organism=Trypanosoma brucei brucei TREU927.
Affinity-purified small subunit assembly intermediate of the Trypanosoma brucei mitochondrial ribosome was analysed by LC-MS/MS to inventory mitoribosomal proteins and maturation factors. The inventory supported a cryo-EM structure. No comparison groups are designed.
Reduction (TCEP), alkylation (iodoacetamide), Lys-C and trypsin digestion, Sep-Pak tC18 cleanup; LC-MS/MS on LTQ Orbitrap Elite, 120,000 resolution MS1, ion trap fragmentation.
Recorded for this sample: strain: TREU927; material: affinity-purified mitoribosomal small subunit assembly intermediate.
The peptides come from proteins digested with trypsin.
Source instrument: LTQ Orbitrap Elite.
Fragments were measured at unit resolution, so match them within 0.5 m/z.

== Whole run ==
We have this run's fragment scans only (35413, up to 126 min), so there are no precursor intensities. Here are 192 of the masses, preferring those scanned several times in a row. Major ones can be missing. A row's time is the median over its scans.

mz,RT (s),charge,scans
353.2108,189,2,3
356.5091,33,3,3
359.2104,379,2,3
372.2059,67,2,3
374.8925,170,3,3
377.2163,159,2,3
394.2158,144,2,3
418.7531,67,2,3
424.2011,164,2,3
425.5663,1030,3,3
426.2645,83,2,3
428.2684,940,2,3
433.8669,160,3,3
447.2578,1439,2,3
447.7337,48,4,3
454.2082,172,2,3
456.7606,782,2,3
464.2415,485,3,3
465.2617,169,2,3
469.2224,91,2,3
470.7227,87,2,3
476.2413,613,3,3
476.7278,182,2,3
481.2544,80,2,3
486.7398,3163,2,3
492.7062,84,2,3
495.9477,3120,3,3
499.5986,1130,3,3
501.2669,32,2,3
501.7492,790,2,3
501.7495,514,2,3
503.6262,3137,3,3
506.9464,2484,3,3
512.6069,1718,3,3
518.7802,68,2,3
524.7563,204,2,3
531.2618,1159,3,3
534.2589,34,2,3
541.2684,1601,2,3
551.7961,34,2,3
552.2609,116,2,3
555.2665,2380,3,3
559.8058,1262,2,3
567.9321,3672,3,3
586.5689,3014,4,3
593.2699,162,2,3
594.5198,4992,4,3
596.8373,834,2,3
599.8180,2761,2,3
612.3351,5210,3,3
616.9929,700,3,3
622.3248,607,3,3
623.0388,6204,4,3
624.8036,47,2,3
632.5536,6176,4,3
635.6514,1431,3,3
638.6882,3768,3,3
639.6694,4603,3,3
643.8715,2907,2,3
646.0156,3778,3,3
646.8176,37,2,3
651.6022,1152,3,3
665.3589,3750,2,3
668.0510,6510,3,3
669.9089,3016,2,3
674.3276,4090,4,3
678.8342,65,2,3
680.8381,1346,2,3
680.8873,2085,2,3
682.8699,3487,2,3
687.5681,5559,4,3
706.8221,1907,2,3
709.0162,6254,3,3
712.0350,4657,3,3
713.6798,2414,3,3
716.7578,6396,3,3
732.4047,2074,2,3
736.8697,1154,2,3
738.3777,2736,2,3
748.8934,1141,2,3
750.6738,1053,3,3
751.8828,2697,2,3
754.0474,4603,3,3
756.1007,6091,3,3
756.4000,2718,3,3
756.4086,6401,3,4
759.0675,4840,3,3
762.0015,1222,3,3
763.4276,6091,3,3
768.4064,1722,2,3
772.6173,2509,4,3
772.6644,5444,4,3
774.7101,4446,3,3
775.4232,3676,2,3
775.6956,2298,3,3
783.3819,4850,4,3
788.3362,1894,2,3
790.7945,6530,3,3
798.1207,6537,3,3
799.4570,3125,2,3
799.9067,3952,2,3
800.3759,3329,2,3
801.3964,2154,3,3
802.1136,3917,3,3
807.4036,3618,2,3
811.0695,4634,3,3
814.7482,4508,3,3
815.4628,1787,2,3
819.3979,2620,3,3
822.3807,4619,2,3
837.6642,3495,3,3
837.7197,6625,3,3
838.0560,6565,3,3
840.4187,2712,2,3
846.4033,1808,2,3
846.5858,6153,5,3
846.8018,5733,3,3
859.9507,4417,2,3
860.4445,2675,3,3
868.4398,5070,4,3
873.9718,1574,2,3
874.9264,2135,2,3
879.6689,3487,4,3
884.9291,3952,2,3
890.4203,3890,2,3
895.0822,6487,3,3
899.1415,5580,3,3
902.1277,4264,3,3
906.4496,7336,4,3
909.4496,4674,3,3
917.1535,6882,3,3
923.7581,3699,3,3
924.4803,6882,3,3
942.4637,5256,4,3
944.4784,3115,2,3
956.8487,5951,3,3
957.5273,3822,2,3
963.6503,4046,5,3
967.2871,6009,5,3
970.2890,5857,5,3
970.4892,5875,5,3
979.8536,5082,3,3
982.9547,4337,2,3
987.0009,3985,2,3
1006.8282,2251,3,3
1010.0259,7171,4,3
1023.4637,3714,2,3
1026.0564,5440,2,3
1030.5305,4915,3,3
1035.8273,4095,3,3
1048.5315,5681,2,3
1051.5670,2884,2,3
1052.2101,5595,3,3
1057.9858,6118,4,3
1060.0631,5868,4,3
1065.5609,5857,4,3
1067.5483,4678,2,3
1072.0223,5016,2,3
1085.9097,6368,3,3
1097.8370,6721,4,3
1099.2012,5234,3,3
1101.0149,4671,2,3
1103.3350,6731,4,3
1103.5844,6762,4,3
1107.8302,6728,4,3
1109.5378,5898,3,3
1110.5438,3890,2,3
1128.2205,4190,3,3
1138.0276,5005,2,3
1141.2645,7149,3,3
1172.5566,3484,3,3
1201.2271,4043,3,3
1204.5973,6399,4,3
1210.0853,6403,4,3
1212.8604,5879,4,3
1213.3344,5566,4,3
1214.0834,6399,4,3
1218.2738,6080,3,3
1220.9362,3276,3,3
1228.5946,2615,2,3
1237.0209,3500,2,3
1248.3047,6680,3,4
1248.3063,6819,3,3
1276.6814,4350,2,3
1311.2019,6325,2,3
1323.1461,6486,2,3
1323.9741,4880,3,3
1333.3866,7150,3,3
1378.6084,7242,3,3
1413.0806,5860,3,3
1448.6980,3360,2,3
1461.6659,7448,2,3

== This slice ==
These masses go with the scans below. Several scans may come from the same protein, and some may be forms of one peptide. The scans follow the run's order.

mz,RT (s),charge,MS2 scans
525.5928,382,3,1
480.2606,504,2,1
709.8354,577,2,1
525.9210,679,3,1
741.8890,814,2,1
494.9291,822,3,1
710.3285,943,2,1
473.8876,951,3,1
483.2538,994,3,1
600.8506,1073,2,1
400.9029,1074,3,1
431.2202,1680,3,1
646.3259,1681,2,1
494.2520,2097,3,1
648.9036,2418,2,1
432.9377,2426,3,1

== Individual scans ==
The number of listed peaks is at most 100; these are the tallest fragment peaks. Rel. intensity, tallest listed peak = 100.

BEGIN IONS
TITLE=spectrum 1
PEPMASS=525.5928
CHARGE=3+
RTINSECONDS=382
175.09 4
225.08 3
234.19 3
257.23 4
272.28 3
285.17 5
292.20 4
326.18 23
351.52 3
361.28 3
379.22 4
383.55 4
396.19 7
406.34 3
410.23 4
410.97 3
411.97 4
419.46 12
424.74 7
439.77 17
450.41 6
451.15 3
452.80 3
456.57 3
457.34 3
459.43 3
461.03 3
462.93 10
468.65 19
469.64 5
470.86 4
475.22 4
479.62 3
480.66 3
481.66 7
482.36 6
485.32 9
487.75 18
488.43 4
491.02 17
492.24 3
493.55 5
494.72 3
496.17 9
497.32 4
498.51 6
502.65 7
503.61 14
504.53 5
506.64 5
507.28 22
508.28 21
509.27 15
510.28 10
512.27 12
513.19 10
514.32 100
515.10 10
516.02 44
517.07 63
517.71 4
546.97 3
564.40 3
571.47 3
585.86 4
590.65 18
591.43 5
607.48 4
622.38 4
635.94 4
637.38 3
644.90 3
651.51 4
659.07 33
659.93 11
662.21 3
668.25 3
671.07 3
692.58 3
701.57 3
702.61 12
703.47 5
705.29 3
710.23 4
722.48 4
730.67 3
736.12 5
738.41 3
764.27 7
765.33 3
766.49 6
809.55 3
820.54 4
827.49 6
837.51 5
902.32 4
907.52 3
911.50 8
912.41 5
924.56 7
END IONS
Shortlist:
* NGSHGVSVADSNFKR [99%]
Labelled peaks: y1 +R 175.09 | y3 +FK 450.41 | y4 +N 564.40 | y5 +S 651.51 | y5++ 326.18 | y6 +D 766.49 | y7 +A 837.51 | y7++ 419.46 | y9++ +SV 512.27 | y11++ +GV 590.65 | y12++ +H 659.07 | y12+++ 439.77 | y13++ +S 702.61 | y14+++ +G 487.75 | b8 738.41 | b10 +AD 924.56 | b10++ 462.93 | y8++ or y13+++ 468.65

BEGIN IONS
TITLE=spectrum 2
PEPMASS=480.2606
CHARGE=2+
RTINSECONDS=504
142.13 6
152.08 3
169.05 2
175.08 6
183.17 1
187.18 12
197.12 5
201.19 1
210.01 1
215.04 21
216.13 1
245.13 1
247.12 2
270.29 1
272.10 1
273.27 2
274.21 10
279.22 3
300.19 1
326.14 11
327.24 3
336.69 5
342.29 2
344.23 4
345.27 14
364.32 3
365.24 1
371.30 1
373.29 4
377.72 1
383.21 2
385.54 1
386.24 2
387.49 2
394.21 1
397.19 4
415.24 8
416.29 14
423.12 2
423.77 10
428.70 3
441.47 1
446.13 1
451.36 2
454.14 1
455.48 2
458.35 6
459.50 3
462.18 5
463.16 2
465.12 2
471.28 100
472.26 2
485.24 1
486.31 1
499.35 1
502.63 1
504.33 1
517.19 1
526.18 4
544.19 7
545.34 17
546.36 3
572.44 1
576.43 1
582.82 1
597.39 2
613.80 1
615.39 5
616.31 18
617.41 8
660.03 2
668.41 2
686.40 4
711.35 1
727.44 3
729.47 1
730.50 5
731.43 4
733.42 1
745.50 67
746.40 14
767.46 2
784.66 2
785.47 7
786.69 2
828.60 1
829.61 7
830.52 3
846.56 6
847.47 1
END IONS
Shortlist:
* LTEAEAAVR [99%]
Labelled peaks: y1 +R 175.08 | y2 +V 274.21 | y3 +A 345.27 | y4 +A 416.29 | y5 +E 545.34 | y6 +A 616.31 | y7 +E 745.50 | y8 +T 846.56 | y8++ 423.77 | b2 +LT 215.04 | b3 +E 344.23 | b4 +A 415.24 | b5 +E 544.19 | b6 +A 615.39 | b7 +A 686.40 | b8 +V 785.47 | y7-H2O 727.44 | b2-H2O 197.12 | b3-H2O 326.14 | b4-H2O 397.19 | b7-H2O 668.41 | a2 187.18 | p-H2O++ 471.28 | y5 13C 546.36 | y6 13C 617.41 | y7 13C 746.40 | y8 13C 847.47

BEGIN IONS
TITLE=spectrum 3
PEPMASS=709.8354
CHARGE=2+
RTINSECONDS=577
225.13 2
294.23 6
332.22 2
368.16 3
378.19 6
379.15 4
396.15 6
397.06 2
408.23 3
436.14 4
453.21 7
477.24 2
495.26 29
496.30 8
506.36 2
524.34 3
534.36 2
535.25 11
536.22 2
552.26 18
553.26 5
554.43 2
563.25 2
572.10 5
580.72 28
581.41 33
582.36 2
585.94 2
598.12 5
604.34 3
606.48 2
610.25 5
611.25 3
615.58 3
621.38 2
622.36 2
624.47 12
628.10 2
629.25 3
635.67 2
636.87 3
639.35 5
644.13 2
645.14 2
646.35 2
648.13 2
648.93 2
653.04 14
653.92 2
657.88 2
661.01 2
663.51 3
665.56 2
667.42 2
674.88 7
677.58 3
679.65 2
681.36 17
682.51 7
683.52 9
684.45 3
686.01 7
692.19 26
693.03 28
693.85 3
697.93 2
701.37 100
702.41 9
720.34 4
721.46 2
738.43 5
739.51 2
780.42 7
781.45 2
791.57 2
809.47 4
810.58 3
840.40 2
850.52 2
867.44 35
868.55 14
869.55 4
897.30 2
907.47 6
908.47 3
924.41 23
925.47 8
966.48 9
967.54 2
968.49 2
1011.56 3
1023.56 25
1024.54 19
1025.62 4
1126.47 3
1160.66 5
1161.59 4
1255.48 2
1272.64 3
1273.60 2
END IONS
Against scan 1, this peptide measures about 156.10 Da lighter. The peaks in common include that scan's b8 and b10. Moved by the same mass: scan 1's y3 to 294.23 (y2 here), y4 to 408.23 (y3 here), y5 to 495.26 (y4 here), y6 to 610.25 (y5 here), y7 to 681.36 (y6 here).
Shortlist:
* NGSHGVSVADSNFK [99%]
Labelled peaks: y2 +FK 294.23 | y3 +N 408.23 | y4 +S 495.26 | y5 +D 610.25 | y6 +A 681.36 | y7 +V 780.42 | y8 +S 867.44 | y9 +V 966.48 | y10 +G 1023.56 | y11 +H 1160.66 | y11++ 580.72 | y12++ +S 624.47 | y13++ +G 653.04 | b4 396.15 | b5 +G 453.21 | b6 +V 552.26 | b7 +S 639.35 | b8 +V 738.43 | b9 +A 809.47 | b10 +D 924.41 | b11 +S 1011.56 | b13 +NF 1272.64 | b4-H2O 378.19 | b5-NH3 436.14 | b6-H2O 534.36 | b6-NH3 535.25 | b8-H2O 720.34 | b10-NH3 907.47 | a4 368.16 | a6 524.34 | y4 13C 496.30 | b6-NH3 13C 536.22 | b6 13C 553.26 | y6 13C 682.51 | b8 13C 739.51 | y8 13C 868.55 | b10-NH3 13C 908.47 | b10 13C 925.47 | y9 13C 967.54 | y10 13C 1024.54 | y11 13C 1161.59 | b13 13C 1273.60

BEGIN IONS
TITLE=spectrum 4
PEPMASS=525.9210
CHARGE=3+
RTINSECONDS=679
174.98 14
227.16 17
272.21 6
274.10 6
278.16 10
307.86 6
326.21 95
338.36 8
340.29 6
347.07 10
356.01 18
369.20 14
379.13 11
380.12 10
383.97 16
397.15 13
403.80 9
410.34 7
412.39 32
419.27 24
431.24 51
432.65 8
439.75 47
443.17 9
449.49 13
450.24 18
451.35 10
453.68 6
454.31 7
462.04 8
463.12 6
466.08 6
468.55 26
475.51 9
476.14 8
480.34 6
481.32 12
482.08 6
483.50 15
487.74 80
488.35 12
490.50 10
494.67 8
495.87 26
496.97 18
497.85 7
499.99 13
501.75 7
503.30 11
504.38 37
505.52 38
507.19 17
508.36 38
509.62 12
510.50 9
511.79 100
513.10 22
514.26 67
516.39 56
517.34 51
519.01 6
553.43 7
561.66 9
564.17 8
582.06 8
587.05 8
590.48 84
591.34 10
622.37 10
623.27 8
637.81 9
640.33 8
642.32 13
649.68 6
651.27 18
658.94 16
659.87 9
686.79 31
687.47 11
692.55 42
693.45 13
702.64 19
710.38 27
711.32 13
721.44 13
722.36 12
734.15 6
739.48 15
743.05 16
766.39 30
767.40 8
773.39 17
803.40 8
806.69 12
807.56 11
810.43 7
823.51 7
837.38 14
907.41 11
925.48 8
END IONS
Compared with scan 1, this peptide measures about 0.98 Da heavier. The peaks in common include scan 1's y6, y7, y7++, y11++, y12++, y12+++, y13++ and y14+++.
Shortlist:
* N(+0.98)GSHGVSVADSNFKR [95%]
Labelled peaks: y1 +R 174.98 | y3 +FK 450.24 | y5 +SN 651.27 | y5++ 326.21 | y6 +D 766.39 | y7 +A 837.38 | y7++ 419.27 | y11++ 590.48 | y12++ +H 658.94 | y12+++ 439.75 | y13++ +S 702.64 | y14+++ +G 487.74 | b4 397.15 | b7 +GVS 640.33 | b9 +VA 810.43 | b10 +D 925.48 | b4-H2O 379.13 | y4 or b12++ 564.17 | y6 13C 767.40

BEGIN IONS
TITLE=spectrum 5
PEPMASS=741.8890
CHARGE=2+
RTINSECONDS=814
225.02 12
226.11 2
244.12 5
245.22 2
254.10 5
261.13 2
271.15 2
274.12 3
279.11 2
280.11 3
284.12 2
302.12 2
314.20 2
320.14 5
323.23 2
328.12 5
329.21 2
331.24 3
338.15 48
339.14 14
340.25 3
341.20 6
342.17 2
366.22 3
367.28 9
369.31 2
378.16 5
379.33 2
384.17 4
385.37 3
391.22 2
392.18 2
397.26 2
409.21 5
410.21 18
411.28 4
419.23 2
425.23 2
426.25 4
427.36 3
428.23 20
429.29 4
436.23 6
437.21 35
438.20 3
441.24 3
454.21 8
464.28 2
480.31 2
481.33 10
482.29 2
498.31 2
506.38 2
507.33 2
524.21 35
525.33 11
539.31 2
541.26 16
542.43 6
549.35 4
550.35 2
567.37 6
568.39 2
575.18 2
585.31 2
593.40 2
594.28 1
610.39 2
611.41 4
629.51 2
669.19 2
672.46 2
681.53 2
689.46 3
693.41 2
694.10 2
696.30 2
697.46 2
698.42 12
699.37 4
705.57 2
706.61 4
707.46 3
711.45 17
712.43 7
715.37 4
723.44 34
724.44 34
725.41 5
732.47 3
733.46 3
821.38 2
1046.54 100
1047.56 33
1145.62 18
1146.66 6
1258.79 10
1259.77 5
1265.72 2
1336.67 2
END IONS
Shortlist:
* SHLVPQQSMSAVAK [99%]
Labelled peaks: y10 1046.54 | y10++ 524.21 | y11 +V 1145.62 | y12 +L 1258.79 | y13++ +H 698.42 | b2 +SH 225.02 | b3 +L 338.15 | b4 +V 437.21 | b13 1336.67 | b3-H2O 320.14 | a4 409.21 | a5 506.38 | b4 13C 438.20 | y10 13C 1047.56 | y11 13C 1146.66 | y12 13C 1259.77

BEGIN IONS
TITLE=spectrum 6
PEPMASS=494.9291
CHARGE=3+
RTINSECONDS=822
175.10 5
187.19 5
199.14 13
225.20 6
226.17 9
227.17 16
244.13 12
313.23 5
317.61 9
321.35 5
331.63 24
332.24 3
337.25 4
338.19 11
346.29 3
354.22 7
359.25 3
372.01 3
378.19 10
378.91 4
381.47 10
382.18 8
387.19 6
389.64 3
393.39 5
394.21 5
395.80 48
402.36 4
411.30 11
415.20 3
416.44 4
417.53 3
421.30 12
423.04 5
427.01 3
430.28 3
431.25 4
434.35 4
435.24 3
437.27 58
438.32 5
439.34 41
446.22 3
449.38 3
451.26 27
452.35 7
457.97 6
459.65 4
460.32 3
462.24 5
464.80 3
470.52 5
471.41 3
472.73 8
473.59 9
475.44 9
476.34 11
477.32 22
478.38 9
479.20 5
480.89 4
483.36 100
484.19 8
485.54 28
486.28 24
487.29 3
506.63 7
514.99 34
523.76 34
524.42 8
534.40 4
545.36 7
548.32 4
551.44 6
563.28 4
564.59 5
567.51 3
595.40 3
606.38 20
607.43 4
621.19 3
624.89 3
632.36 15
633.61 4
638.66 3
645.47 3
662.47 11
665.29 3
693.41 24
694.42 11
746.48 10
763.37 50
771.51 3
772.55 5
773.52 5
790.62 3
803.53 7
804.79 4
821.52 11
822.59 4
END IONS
Same neutral mass as scan 5, at another charge and at about the same time. Recurring here: scan 5's b2, b3, b4 and y10++.
Shortlist:
* SHLVPQQSMSAVAK [99%]
Labelled peaks: y6 606.38 | y7 +S 693.41 | y8 +Q 821.52 | y8++ 411.30 | y10++ +PQ 523.76 | b2 +SH 225.20 | b3 +L 338.19 | b4 +V 437.27 | b5 +P 534.40 | b6 +Q 662.47 | b6++ 331.63 | b7++ +Q 395.80 | b8++ +S 439.34 | y10-H2O++ 514.99 | y9++ or y5 475.44 | b4 13C 438.32 | y6 13C 607.43 | y7 13C 694.42 | y8 13C 822.59

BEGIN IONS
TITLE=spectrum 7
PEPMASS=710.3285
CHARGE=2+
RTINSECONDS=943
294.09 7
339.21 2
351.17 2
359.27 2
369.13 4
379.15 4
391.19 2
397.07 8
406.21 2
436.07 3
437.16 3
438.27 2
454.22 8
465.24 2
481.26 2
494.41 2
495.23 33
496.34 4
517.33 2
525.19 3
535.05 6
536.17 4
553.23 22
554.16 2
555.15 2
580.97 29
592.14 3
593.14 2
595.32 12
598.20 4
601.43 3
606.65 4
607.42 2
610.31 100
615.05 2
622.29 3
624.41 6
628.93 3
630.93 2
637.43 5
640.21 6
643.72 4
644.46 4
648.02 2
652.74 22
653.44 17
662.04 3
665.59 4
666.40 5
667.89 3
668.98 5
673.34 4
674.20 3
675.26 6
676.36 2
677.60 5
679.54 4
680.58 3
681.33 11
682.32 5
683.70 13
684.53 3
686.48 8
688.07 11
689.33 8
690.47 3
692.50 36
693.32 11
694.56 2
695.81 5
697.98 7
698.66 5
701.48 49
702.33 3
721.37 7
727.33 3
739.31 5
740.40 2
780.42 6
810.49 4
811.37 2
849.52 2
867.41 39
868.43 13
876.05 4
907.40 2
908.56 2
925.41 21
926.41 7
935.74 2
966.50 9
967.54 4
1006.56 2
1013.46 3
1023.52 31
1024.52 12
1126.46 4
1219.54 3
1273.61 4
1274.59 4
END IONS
Relative to scan 3, the neutral mass is about 0.99 Da heavier. Recurring here: scan 3's y5, y6, y7, y8, y9, y10, y11++ and y13++.
Shortlist:
* N(+0.98)GSHGVSVADSNFK [98%]
Labelled peaks: y2 +FK 294.09 | y4 +SN 495.23 | y5 +D 610.31 | y6 +A 681.33 | y7 +V 780.42 | y8 +S 867.41 | y9 +V 966.50 | y10 +G 1023.52 | y11++ +H 580.97 | y13++ +GS 652.74 | b4 397.07 | b5 +G 454.22 | b6 +V 553.23 | b7 +S 640.21 | b8 +V 739.31 | b9 +A 810.49 | b10 +D 925.41 | b12 +SN 1126.46 | b13 +F 1273.61 | b4-H2O 379.15 | b5-H2O 436.07 | b5-NH3 437.16 | b7-H2O 622.29 | b8-H2O 721.37 | b10-H2O 907.40 | a4 369.13 | a6 525.19 | p-H2O++ 701.48 | y4 13C 496.34 | b6 13C 554.16 | y6 13C 682.32 | b8 13C 740.40 | b9 13C 811.37 | y8 13C 868.43 | b10 13C 926.41 | y9 13C 967.54 | y10 13C 1024.52

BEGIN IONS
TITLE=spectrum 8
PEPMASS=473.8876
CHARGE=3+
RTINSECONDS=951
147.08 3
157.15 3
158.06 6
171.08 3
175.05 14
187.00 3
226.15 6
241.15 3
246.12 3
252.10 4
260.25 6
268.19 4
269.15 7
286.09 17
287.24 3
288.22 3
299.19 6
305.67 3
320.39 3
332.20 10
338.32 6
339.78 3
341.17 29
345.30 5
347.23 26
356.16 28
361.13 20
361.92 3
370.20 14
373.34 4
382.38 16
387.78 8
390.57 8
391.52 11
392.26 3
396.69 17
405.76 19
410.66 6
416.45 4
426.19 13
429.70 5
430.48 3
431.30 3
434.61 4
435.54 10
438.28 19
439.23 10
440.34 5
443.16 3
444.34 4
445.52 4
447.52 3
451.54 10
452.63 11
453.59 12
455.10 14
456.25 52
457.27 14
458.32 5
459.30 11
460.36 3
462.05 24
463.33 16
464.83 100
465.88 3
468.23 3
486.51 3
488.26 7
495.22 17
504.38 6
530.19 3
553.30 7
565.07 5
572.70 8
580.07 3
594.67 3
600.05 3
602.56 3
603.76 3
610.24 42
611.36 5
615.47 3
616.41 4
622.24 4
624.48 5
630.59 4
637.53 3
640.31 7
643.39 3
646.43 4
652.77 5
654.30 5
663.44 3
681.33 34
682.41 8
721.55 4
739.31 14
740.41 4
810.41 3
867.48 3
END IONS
The same neutral mass as scan 7, in a different charge state and at about the same time. The peaks in common include scan 7's b7, b8, b9, y4, y5, y6 and y8.
Shortlist:
* N(+0.98)GSHGVSVADSNFK [98%]
Labelled peaks: y1 +K 147.08 | y4 +SNF 495.22 | y5 +D 610.24 | y6 +A 681.33 | y6++ 341.17 | y8 +SV 867.48 | y11+++ +HGV 387.78 | y13+++ +GS 435.54 | b7 640.31 | b8 +V 739.31 | b8++ 370.20 | b9 +A 810.41 | b9++ 405.76 | b10++ +D 463.33 | b8-H2O++ 361.13 | b9-H2O++ 396.69 | a5 426.19 | y5 13C 611.36 | y6 13C 682.41 | b8 13C 740.41

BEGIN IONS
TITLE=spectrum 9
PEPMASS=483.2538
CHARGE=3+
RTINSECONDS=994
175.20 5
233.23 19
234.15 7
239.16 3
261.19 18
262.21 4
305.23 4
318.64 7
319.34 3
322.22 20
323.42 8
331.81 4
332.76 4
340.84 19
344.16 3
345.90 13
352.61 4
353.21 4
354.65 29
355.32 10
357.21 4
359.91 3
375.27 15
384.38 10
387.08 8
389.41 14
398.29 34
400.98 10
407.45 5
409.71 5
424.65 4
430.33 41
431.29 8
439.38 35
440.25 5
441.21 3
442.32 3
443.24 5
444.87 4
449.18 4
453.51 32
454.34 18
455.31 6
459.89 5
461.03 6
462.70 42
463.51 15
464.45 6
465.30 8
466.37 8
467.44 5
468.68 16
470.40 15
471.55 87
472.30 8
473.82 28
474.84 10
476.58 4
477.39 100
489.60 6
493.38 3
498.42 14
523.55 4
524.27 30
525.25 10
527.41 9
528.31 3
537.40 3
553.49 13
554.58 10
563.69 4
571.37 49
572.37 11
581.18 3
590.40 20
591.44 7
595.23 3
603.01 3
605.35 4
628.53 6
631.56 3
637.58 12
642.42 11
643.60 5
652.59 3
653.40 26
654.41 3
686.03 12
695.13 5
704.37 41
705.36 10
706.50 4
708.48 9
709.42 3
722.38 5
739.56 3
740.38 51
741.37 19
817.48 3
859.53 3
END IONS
Shortlist:
* RSILTHSEAMFR [99%]
Labelled peaks: y1 +R 175.20 | y2 +F 322.22 | y4 +AM 524.27 | y5 +E 653.40 | y6 +S 740.38 | y7++ +H 439.38 | b3 +RSI 357.21 | b4 +L 470.40 | b5 +T 571.37 | b6 +H 708.48 | b6++ 354.65 | b7++ +S 398.29 | b8++ +E 462.70 | b9++ +A 498.42 | y2-NH3 305.23 | b6-H2O++ 345.90 | b7-H2O++ 389.41 | b11++ or y11-H2O++ 637.58 | p-H2O+++ 477.39 | y4 13C 525.25 | b5 13C 572.37 | y5 13C 654.41 | b6 13C 709.42 | y6 13C 741.37

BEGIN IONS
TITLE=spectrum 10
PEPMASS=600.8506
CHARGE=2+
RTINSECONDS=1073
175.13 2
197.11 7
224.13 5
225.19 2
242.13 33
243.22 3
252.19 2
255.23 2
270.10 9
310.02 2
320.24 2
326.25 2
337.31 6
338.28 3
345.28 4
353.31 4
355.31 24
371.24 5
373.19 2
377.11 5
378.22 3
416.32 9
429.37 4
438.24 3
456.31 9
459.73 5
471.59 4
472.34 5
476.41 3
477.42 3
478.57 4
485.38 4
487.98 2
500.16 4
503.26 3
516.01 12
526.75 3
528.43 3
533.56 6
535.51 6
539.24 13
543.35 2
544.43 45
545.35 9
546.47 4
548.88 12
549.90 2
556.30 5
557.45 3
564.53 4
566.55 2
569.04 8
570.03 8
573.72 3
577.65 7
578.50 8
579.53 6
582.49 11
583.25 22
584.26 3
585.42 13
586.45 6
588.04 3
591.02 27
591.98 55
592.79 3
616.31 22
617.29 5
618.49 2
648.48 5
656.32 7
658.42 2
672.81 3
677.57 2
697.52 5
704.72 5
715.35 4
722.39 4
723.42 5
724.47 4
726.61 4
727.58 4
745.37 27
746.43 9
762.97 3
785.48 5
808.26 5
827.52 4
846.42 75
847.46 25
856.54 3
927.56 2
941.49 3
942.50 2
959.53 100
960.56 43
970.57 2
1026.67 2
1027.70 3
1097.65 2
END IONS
Relative to scan 2, the neutral mass is about 241.18 Da heavier. The peaks in common include that scan's y1, y3, y4, y5, y6, y7 and y8. Shifted by that mass: that scan's b2 to 456.31 (b4 here), b3 to 585.42 (b5 here), b4 to 656.32 (b6 here), b5 to 785.48 (b7 here), b6 to 856.54 (b8 here).
Shortlist:
* LKLTEAEAAVR [99%]
Labelled peaks: y1 +R 175.13 | y3 +AV 345.28 | y4 +A 416.32 | y5 +E 545.35 | y6 +A 616.31 | y7 +E 745.37 | y8 +T 846.42 | y9 +L 959.53 | y10++ +K 544.43 | b2 +LK 242.13 | b3 +L 355.31 | b4 +T 456.31 | b5 +E 585.42 | b6 +A 656.32 | b7 +E 785.48 | b8 +A 856.54 | b9 +A 927.56 | b10 +V 1026.67 | y9-H2O 941.49 | b2-H2O 224.13 | b3-H2O 337.31 | b4-H2O 438.24 | p-H2O++ 591.98 | y5 13C 546.47 | b5 13C 586.45 | y6 13C 617.29 | y7 13C 746.43 | y8 13C 847.46 | y9 13C 960.56

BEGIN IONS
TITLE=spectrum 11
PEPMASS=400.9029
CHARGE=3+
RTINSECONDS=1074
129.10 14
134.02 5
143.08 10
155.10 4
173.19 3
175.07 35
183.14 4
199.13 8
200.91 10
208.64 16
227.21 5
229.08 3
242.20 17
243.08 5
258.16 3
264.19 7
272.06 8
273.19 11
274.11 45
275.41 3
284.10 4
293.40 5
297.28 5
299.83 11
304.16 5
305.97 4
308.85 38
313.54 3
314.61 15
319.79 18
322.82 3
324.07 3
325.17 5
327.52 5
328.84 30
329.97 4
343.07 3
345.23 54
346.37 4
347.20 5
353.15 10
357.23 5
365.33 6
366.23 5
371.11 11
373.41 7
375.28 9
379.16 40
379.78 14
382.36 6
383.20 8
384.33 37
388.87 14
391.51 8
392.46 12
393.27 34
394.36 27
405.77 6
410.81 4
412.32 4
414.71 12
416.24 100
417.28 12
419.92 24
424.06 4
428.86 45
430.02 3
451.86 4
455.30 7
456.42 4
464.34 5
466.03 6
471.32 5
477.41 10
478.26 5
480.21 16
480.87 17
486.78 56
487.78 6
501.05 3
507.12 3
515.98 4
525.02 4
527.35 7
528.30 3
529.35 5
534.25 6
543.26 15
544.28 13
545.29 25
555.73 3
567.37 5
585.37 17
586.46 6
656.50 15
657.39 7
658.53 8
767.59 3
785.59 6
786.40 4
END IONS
Same neutral mass as scan 10, in a different charge state and at about the same time. Recurring here: that scan's b2, b5, b6, y1, y3, y4 and y5.
Shortlist:
* LKLTEAEAAVR [99%]
Labelled peaks: y1 +R 175.07 | y2 +V 274.11 | y3 +A 345.23 | y4 +A 416.24 | y4++ 208.64 | y5 +E 545.29 | y5++ 273.19 | y6++ +A 308.85 | y9++ +LTE 480.21 | b2 +LK 242.20 | b5 +LTE 585.37 | b6 +A 656.50 | b6++ 328.84 | b7++ +E 393.27 | b8++ +A 428.86 | y6-H2O++ 299.83 | y8-H2O++ 414.71 | b6-H2O++ 319.79 | b7-H2O++ 384.33 | b8-H2O++ 419.92 | y4 13C 417.28 | b5 13C 586.46 | b6 13C 657.39

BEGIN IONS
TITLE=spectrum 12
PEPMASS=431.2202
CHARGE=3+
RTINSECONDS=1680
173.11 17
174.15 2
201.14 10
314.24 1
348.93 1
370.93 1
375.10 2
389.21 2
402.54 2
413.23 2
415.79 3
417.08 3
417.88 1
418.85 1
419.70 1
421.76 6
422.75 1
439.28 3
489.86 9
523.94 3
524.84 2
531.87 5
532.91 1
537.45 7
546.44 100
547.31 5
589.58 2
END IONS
Shortlist:
* SILTHSEAMFR [99%]
Labelled peaks: y7++ 439.28 | y8++ +T 489.86 | y9++ +L 546.44 | b2 +SI 201.14 | y9-H2O++ 537.45 | a2 173.11

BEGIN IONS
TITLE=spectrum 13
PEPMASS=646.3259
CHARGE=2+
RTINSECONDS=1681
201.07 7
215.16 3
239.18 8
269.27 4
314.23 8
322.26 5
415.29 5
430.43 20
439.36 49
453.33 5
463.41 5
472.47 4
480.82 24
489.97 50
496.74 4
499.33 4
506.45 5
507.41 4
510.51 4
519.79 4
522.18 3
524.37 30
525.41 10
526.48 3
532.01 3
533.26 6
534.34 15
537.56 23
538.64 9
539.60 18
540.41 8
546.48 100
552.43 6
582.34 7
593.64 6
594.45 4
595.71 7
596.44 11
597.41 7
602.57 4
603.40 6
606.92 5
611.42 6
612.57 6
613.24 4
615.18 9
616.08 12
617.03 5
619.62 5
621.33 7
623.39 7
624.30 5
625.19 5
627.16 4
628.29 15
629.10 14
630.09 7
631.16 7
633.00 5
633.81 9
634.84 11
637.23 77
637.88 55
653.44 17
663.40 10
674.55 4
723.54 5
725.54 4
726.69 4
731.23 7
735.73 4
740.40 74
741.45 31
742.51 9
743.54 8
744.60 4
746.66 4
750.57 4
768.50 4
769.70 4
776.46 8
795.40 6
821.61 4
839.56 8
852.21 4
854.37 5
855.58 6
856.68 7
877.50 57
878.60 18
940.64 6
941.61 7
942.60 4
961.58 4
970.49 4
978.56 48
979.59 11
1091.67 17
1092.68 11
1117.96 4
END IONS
Same neutral mass as scan 12, at another charge and at about the same time. Shared peaks include scan 12's y7++, y8++ and y9++.
Shortlist:
* SILTHSEAMFR [99%]
Labelled peaks: y2 +FR 322.26 | y3 +M 453.33 | y4 +A 524.37 | y5 +E 653.44 | y6 +S 740.40 | y7 +H 877.50 | y7++ 439.36 | y8 +T 978.56 | y8++ 489.97 | y9 +L 1091.67 | y9++ 546.48 | b3 +SIL 314.23 | b4 +T 415.29 | b5 +H 552.43 | b7 +SE 768.50 | b8 +A 839.56 | b9 +M 970.49 | y7-H2O++ 430.43 | y8-H2O++ 480.82 | y9-H2O++ 537.56 | b5-H2O 534.34 | b8-H2O 821.61 | a6 611.42 | p-H2O++ 637.23 | y4 13C 525.41 | y6 13C 741.45 | y7 13C 878.60 | y8 13C 979.59 | y9 13C 1092.68

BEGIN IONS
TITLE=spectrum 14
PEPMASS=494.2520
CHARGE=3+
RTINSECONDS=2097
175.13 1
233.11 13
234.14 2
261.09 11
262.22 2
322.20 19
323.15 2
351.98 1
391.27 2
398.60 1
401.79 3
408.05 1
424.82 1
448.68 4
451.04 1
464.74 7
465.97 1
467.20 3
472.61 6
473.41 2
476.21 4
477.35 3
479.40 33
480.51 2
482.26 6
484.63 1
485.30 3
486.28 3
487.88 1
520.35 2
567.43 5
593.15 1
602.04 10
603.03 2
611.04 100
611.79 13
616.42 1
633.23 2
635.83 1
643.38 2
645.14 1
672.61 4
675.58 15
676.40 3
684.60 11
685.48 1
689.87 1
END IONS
Shortlist:
* LFSSLHYLESER [99%]
Labelled peaks: y5 633.23 | y7++ +HY 467.20 | y9++ +SL 567.43 | y10++ +S 611.04 | y11++ +F 684.60 | b2 +LF 261.09 | y10-H2O++ 602.04 | y11-H2O++ 675.58 | a2 233.11

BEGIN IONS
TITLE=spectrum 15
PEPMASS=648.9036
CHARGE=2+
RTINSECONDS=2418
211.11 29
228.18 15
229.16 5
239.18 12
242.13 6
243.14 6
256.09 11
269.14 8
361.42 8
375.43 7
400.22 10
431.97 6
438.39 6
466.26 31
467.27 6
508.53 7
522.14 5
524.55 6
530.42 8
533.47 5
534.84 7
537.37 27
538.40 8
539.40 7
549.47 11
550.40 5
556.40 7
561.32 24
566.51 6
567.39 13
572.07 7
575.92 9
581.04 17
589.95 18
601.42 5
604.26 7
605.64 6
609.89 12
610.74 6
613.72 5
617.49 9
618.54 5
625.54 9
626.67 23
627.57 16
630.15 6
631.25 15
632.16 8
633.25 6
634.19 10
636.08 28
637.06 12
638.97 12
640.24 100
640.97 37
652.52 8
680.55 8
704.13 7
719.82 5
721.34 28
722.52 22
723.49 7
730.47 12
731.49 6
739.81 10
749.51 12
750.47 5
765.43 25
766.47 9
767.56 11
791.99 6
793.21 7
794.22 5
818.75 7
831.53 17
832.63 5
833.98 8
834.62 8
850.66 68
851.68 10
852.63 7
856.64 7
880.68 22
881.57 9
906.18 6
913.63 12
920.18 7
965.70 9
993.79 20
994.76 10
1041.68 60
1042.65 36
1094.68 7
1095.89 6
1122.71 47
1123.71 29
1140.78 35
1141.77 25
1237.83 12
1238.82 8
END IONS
Shortlist:
* RVPITLSLLER [99%]
Labelled peaks: y4 530.42 | y5 +S 617.49 | y6 +L 730.47 | y7 +T 831.53 | y9 +PI 1041.68 | y10 +V 1140.78 | b2 +RV 256.09 | b4 +PI 466.26 | b5 +T 567.39 | b6 +L 680.55 | b7 +S 767.56 | b8 +L 880.68 | b9 +L 993.79 | b10 +E 1122.71 | y3-NH3 400.22 | b2-NH3 239.18 | b5-H2O 549.47 | b7-H2O 749.51 | a2 228.18 | a4 438.39 | a6 652.52 | a9 965.70 | p-H2O++ 640.24 | b4 13C 467.27 | y5 13C 618.54 | y6 13C 731.49 | y7 13C 832.63 | b8 13C 881.57 | b9 13C 994.76 | y9 13C 1042.65 | y10 13C 1141.77

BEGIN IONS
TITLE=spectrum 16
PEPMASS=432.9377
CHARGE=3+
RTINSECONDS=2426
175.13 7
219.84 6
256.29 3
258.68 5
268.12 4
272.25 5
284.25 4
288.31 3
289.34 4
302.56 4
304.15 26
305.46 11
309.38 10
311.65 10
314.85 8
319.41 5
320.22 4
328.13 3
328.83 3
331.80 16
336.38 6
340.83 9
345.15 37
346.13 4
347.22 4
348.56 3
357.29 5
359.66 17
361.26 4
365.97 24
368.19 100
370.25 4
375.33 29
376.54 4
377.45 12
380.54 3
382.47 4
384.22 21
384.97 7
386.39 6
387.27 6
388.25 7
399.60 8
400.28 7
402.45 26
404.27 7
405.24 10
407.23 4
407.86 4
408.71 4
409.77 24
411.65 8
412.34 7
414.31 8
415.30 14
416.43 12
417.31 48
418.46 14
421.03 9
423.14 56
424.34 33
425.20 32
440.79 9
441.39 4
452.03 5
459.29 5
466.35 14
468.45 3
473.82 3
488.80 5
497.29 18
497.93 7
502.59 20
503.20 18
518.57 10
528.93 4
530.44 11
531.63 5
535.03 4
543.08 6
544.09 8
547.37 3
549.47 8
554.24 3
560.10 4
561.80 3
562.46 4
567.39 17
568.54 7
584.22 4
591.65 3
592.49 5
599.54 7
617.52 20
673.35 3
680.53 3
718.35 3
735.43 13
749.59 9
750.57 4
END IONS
The same neutral mass as scan 15, at another charge and at about the same time. Recurring here: that scan's b2, b4, b5, b6, y4 and y5.
Shortlist:
* RVPITLSLLER [99%]
Labelled peaks: y1 +R 175.13 | y2 +E 304.15 | y3 +L 417.31 | y4 +L 530.44 | y5 +S 617.52 | y5++ 309.38 | y6++ +L 365.97 | b2 +RV 256.29 | b4 +PI 466.35 | b5 +T 567.39 | b6 +L 680.53 | b6++ 340.83 | b7++ +S 384.22 | b8++ +L 440.79 | b9++ +L 497.29 | b6-H2O++ 331.80 | y3 13C 418.46 | y4 13C 531.63 | b5 13C 568.54

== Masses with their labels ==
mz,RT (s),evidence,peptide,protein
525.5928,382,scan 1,NGSHGVSVADSNFKR,Uncharacterized protein (Q38A40)
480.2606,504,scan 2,LTEAEAAVR,Uncharacterized protein (Q38A40)
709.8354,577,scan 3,NGSHGVSVADSNFK,Uncharacterized protein (Q38A40)
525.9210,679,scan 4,N(+0.98)GSHGVSVADSNFKR,Uncharacterized protein (Q38A40)
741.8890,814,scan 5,SHLVPQQSMSAVAK,Uncharacterized protein (Q38A40)
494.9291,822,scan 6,SHLVPQQSMSAVAK,Uncharacterized protein (Q38A40)
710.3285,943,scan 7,N(+0.98)GSHGVSVADSNFK,Uncharacterized protein (Q38A40)
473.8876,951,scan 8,N(+0.98)GSHGVSVADSNFK,Uncharacterized protein (Q38A40)
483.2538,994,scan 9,RSILTHSEAMFR,Uncharacterized protein (Q38A40)
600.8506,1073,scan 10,LKLTEAEAAVR,Uncharacterized protein (Q38A40)
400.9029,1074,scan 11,LKLTEAEAAVR,Uncharacterized protein (Q38A40)
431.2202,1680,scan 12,SILTHSEAMFR,Uncharacterized protein (Q38A40)
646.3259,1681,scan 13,SILTHSEAMFR,Uncharacterized protein (Q38A40)
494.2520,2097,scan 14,LFSSLHYLESER,Uncharacterized protein (Q38A40)
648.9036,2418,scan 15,RVPITLSLLER,Uncharacterized protein (Q38A40)
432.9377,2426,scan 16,RVPITLSLLER,Uncharacterized protein (Q38A40)

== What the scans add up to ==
- Scans 1, 2, 3, 4, 5, 6, 7, 8, 9, 10, 11, 12, 13, 14, 15 and 16: 9 peptides of Uncharacterized protein (Tb10.6k15.1050, Q38A40). These scans cover residues 32-46, 59-69, 121-134, 146-169 and 182-192 of its 855 residues.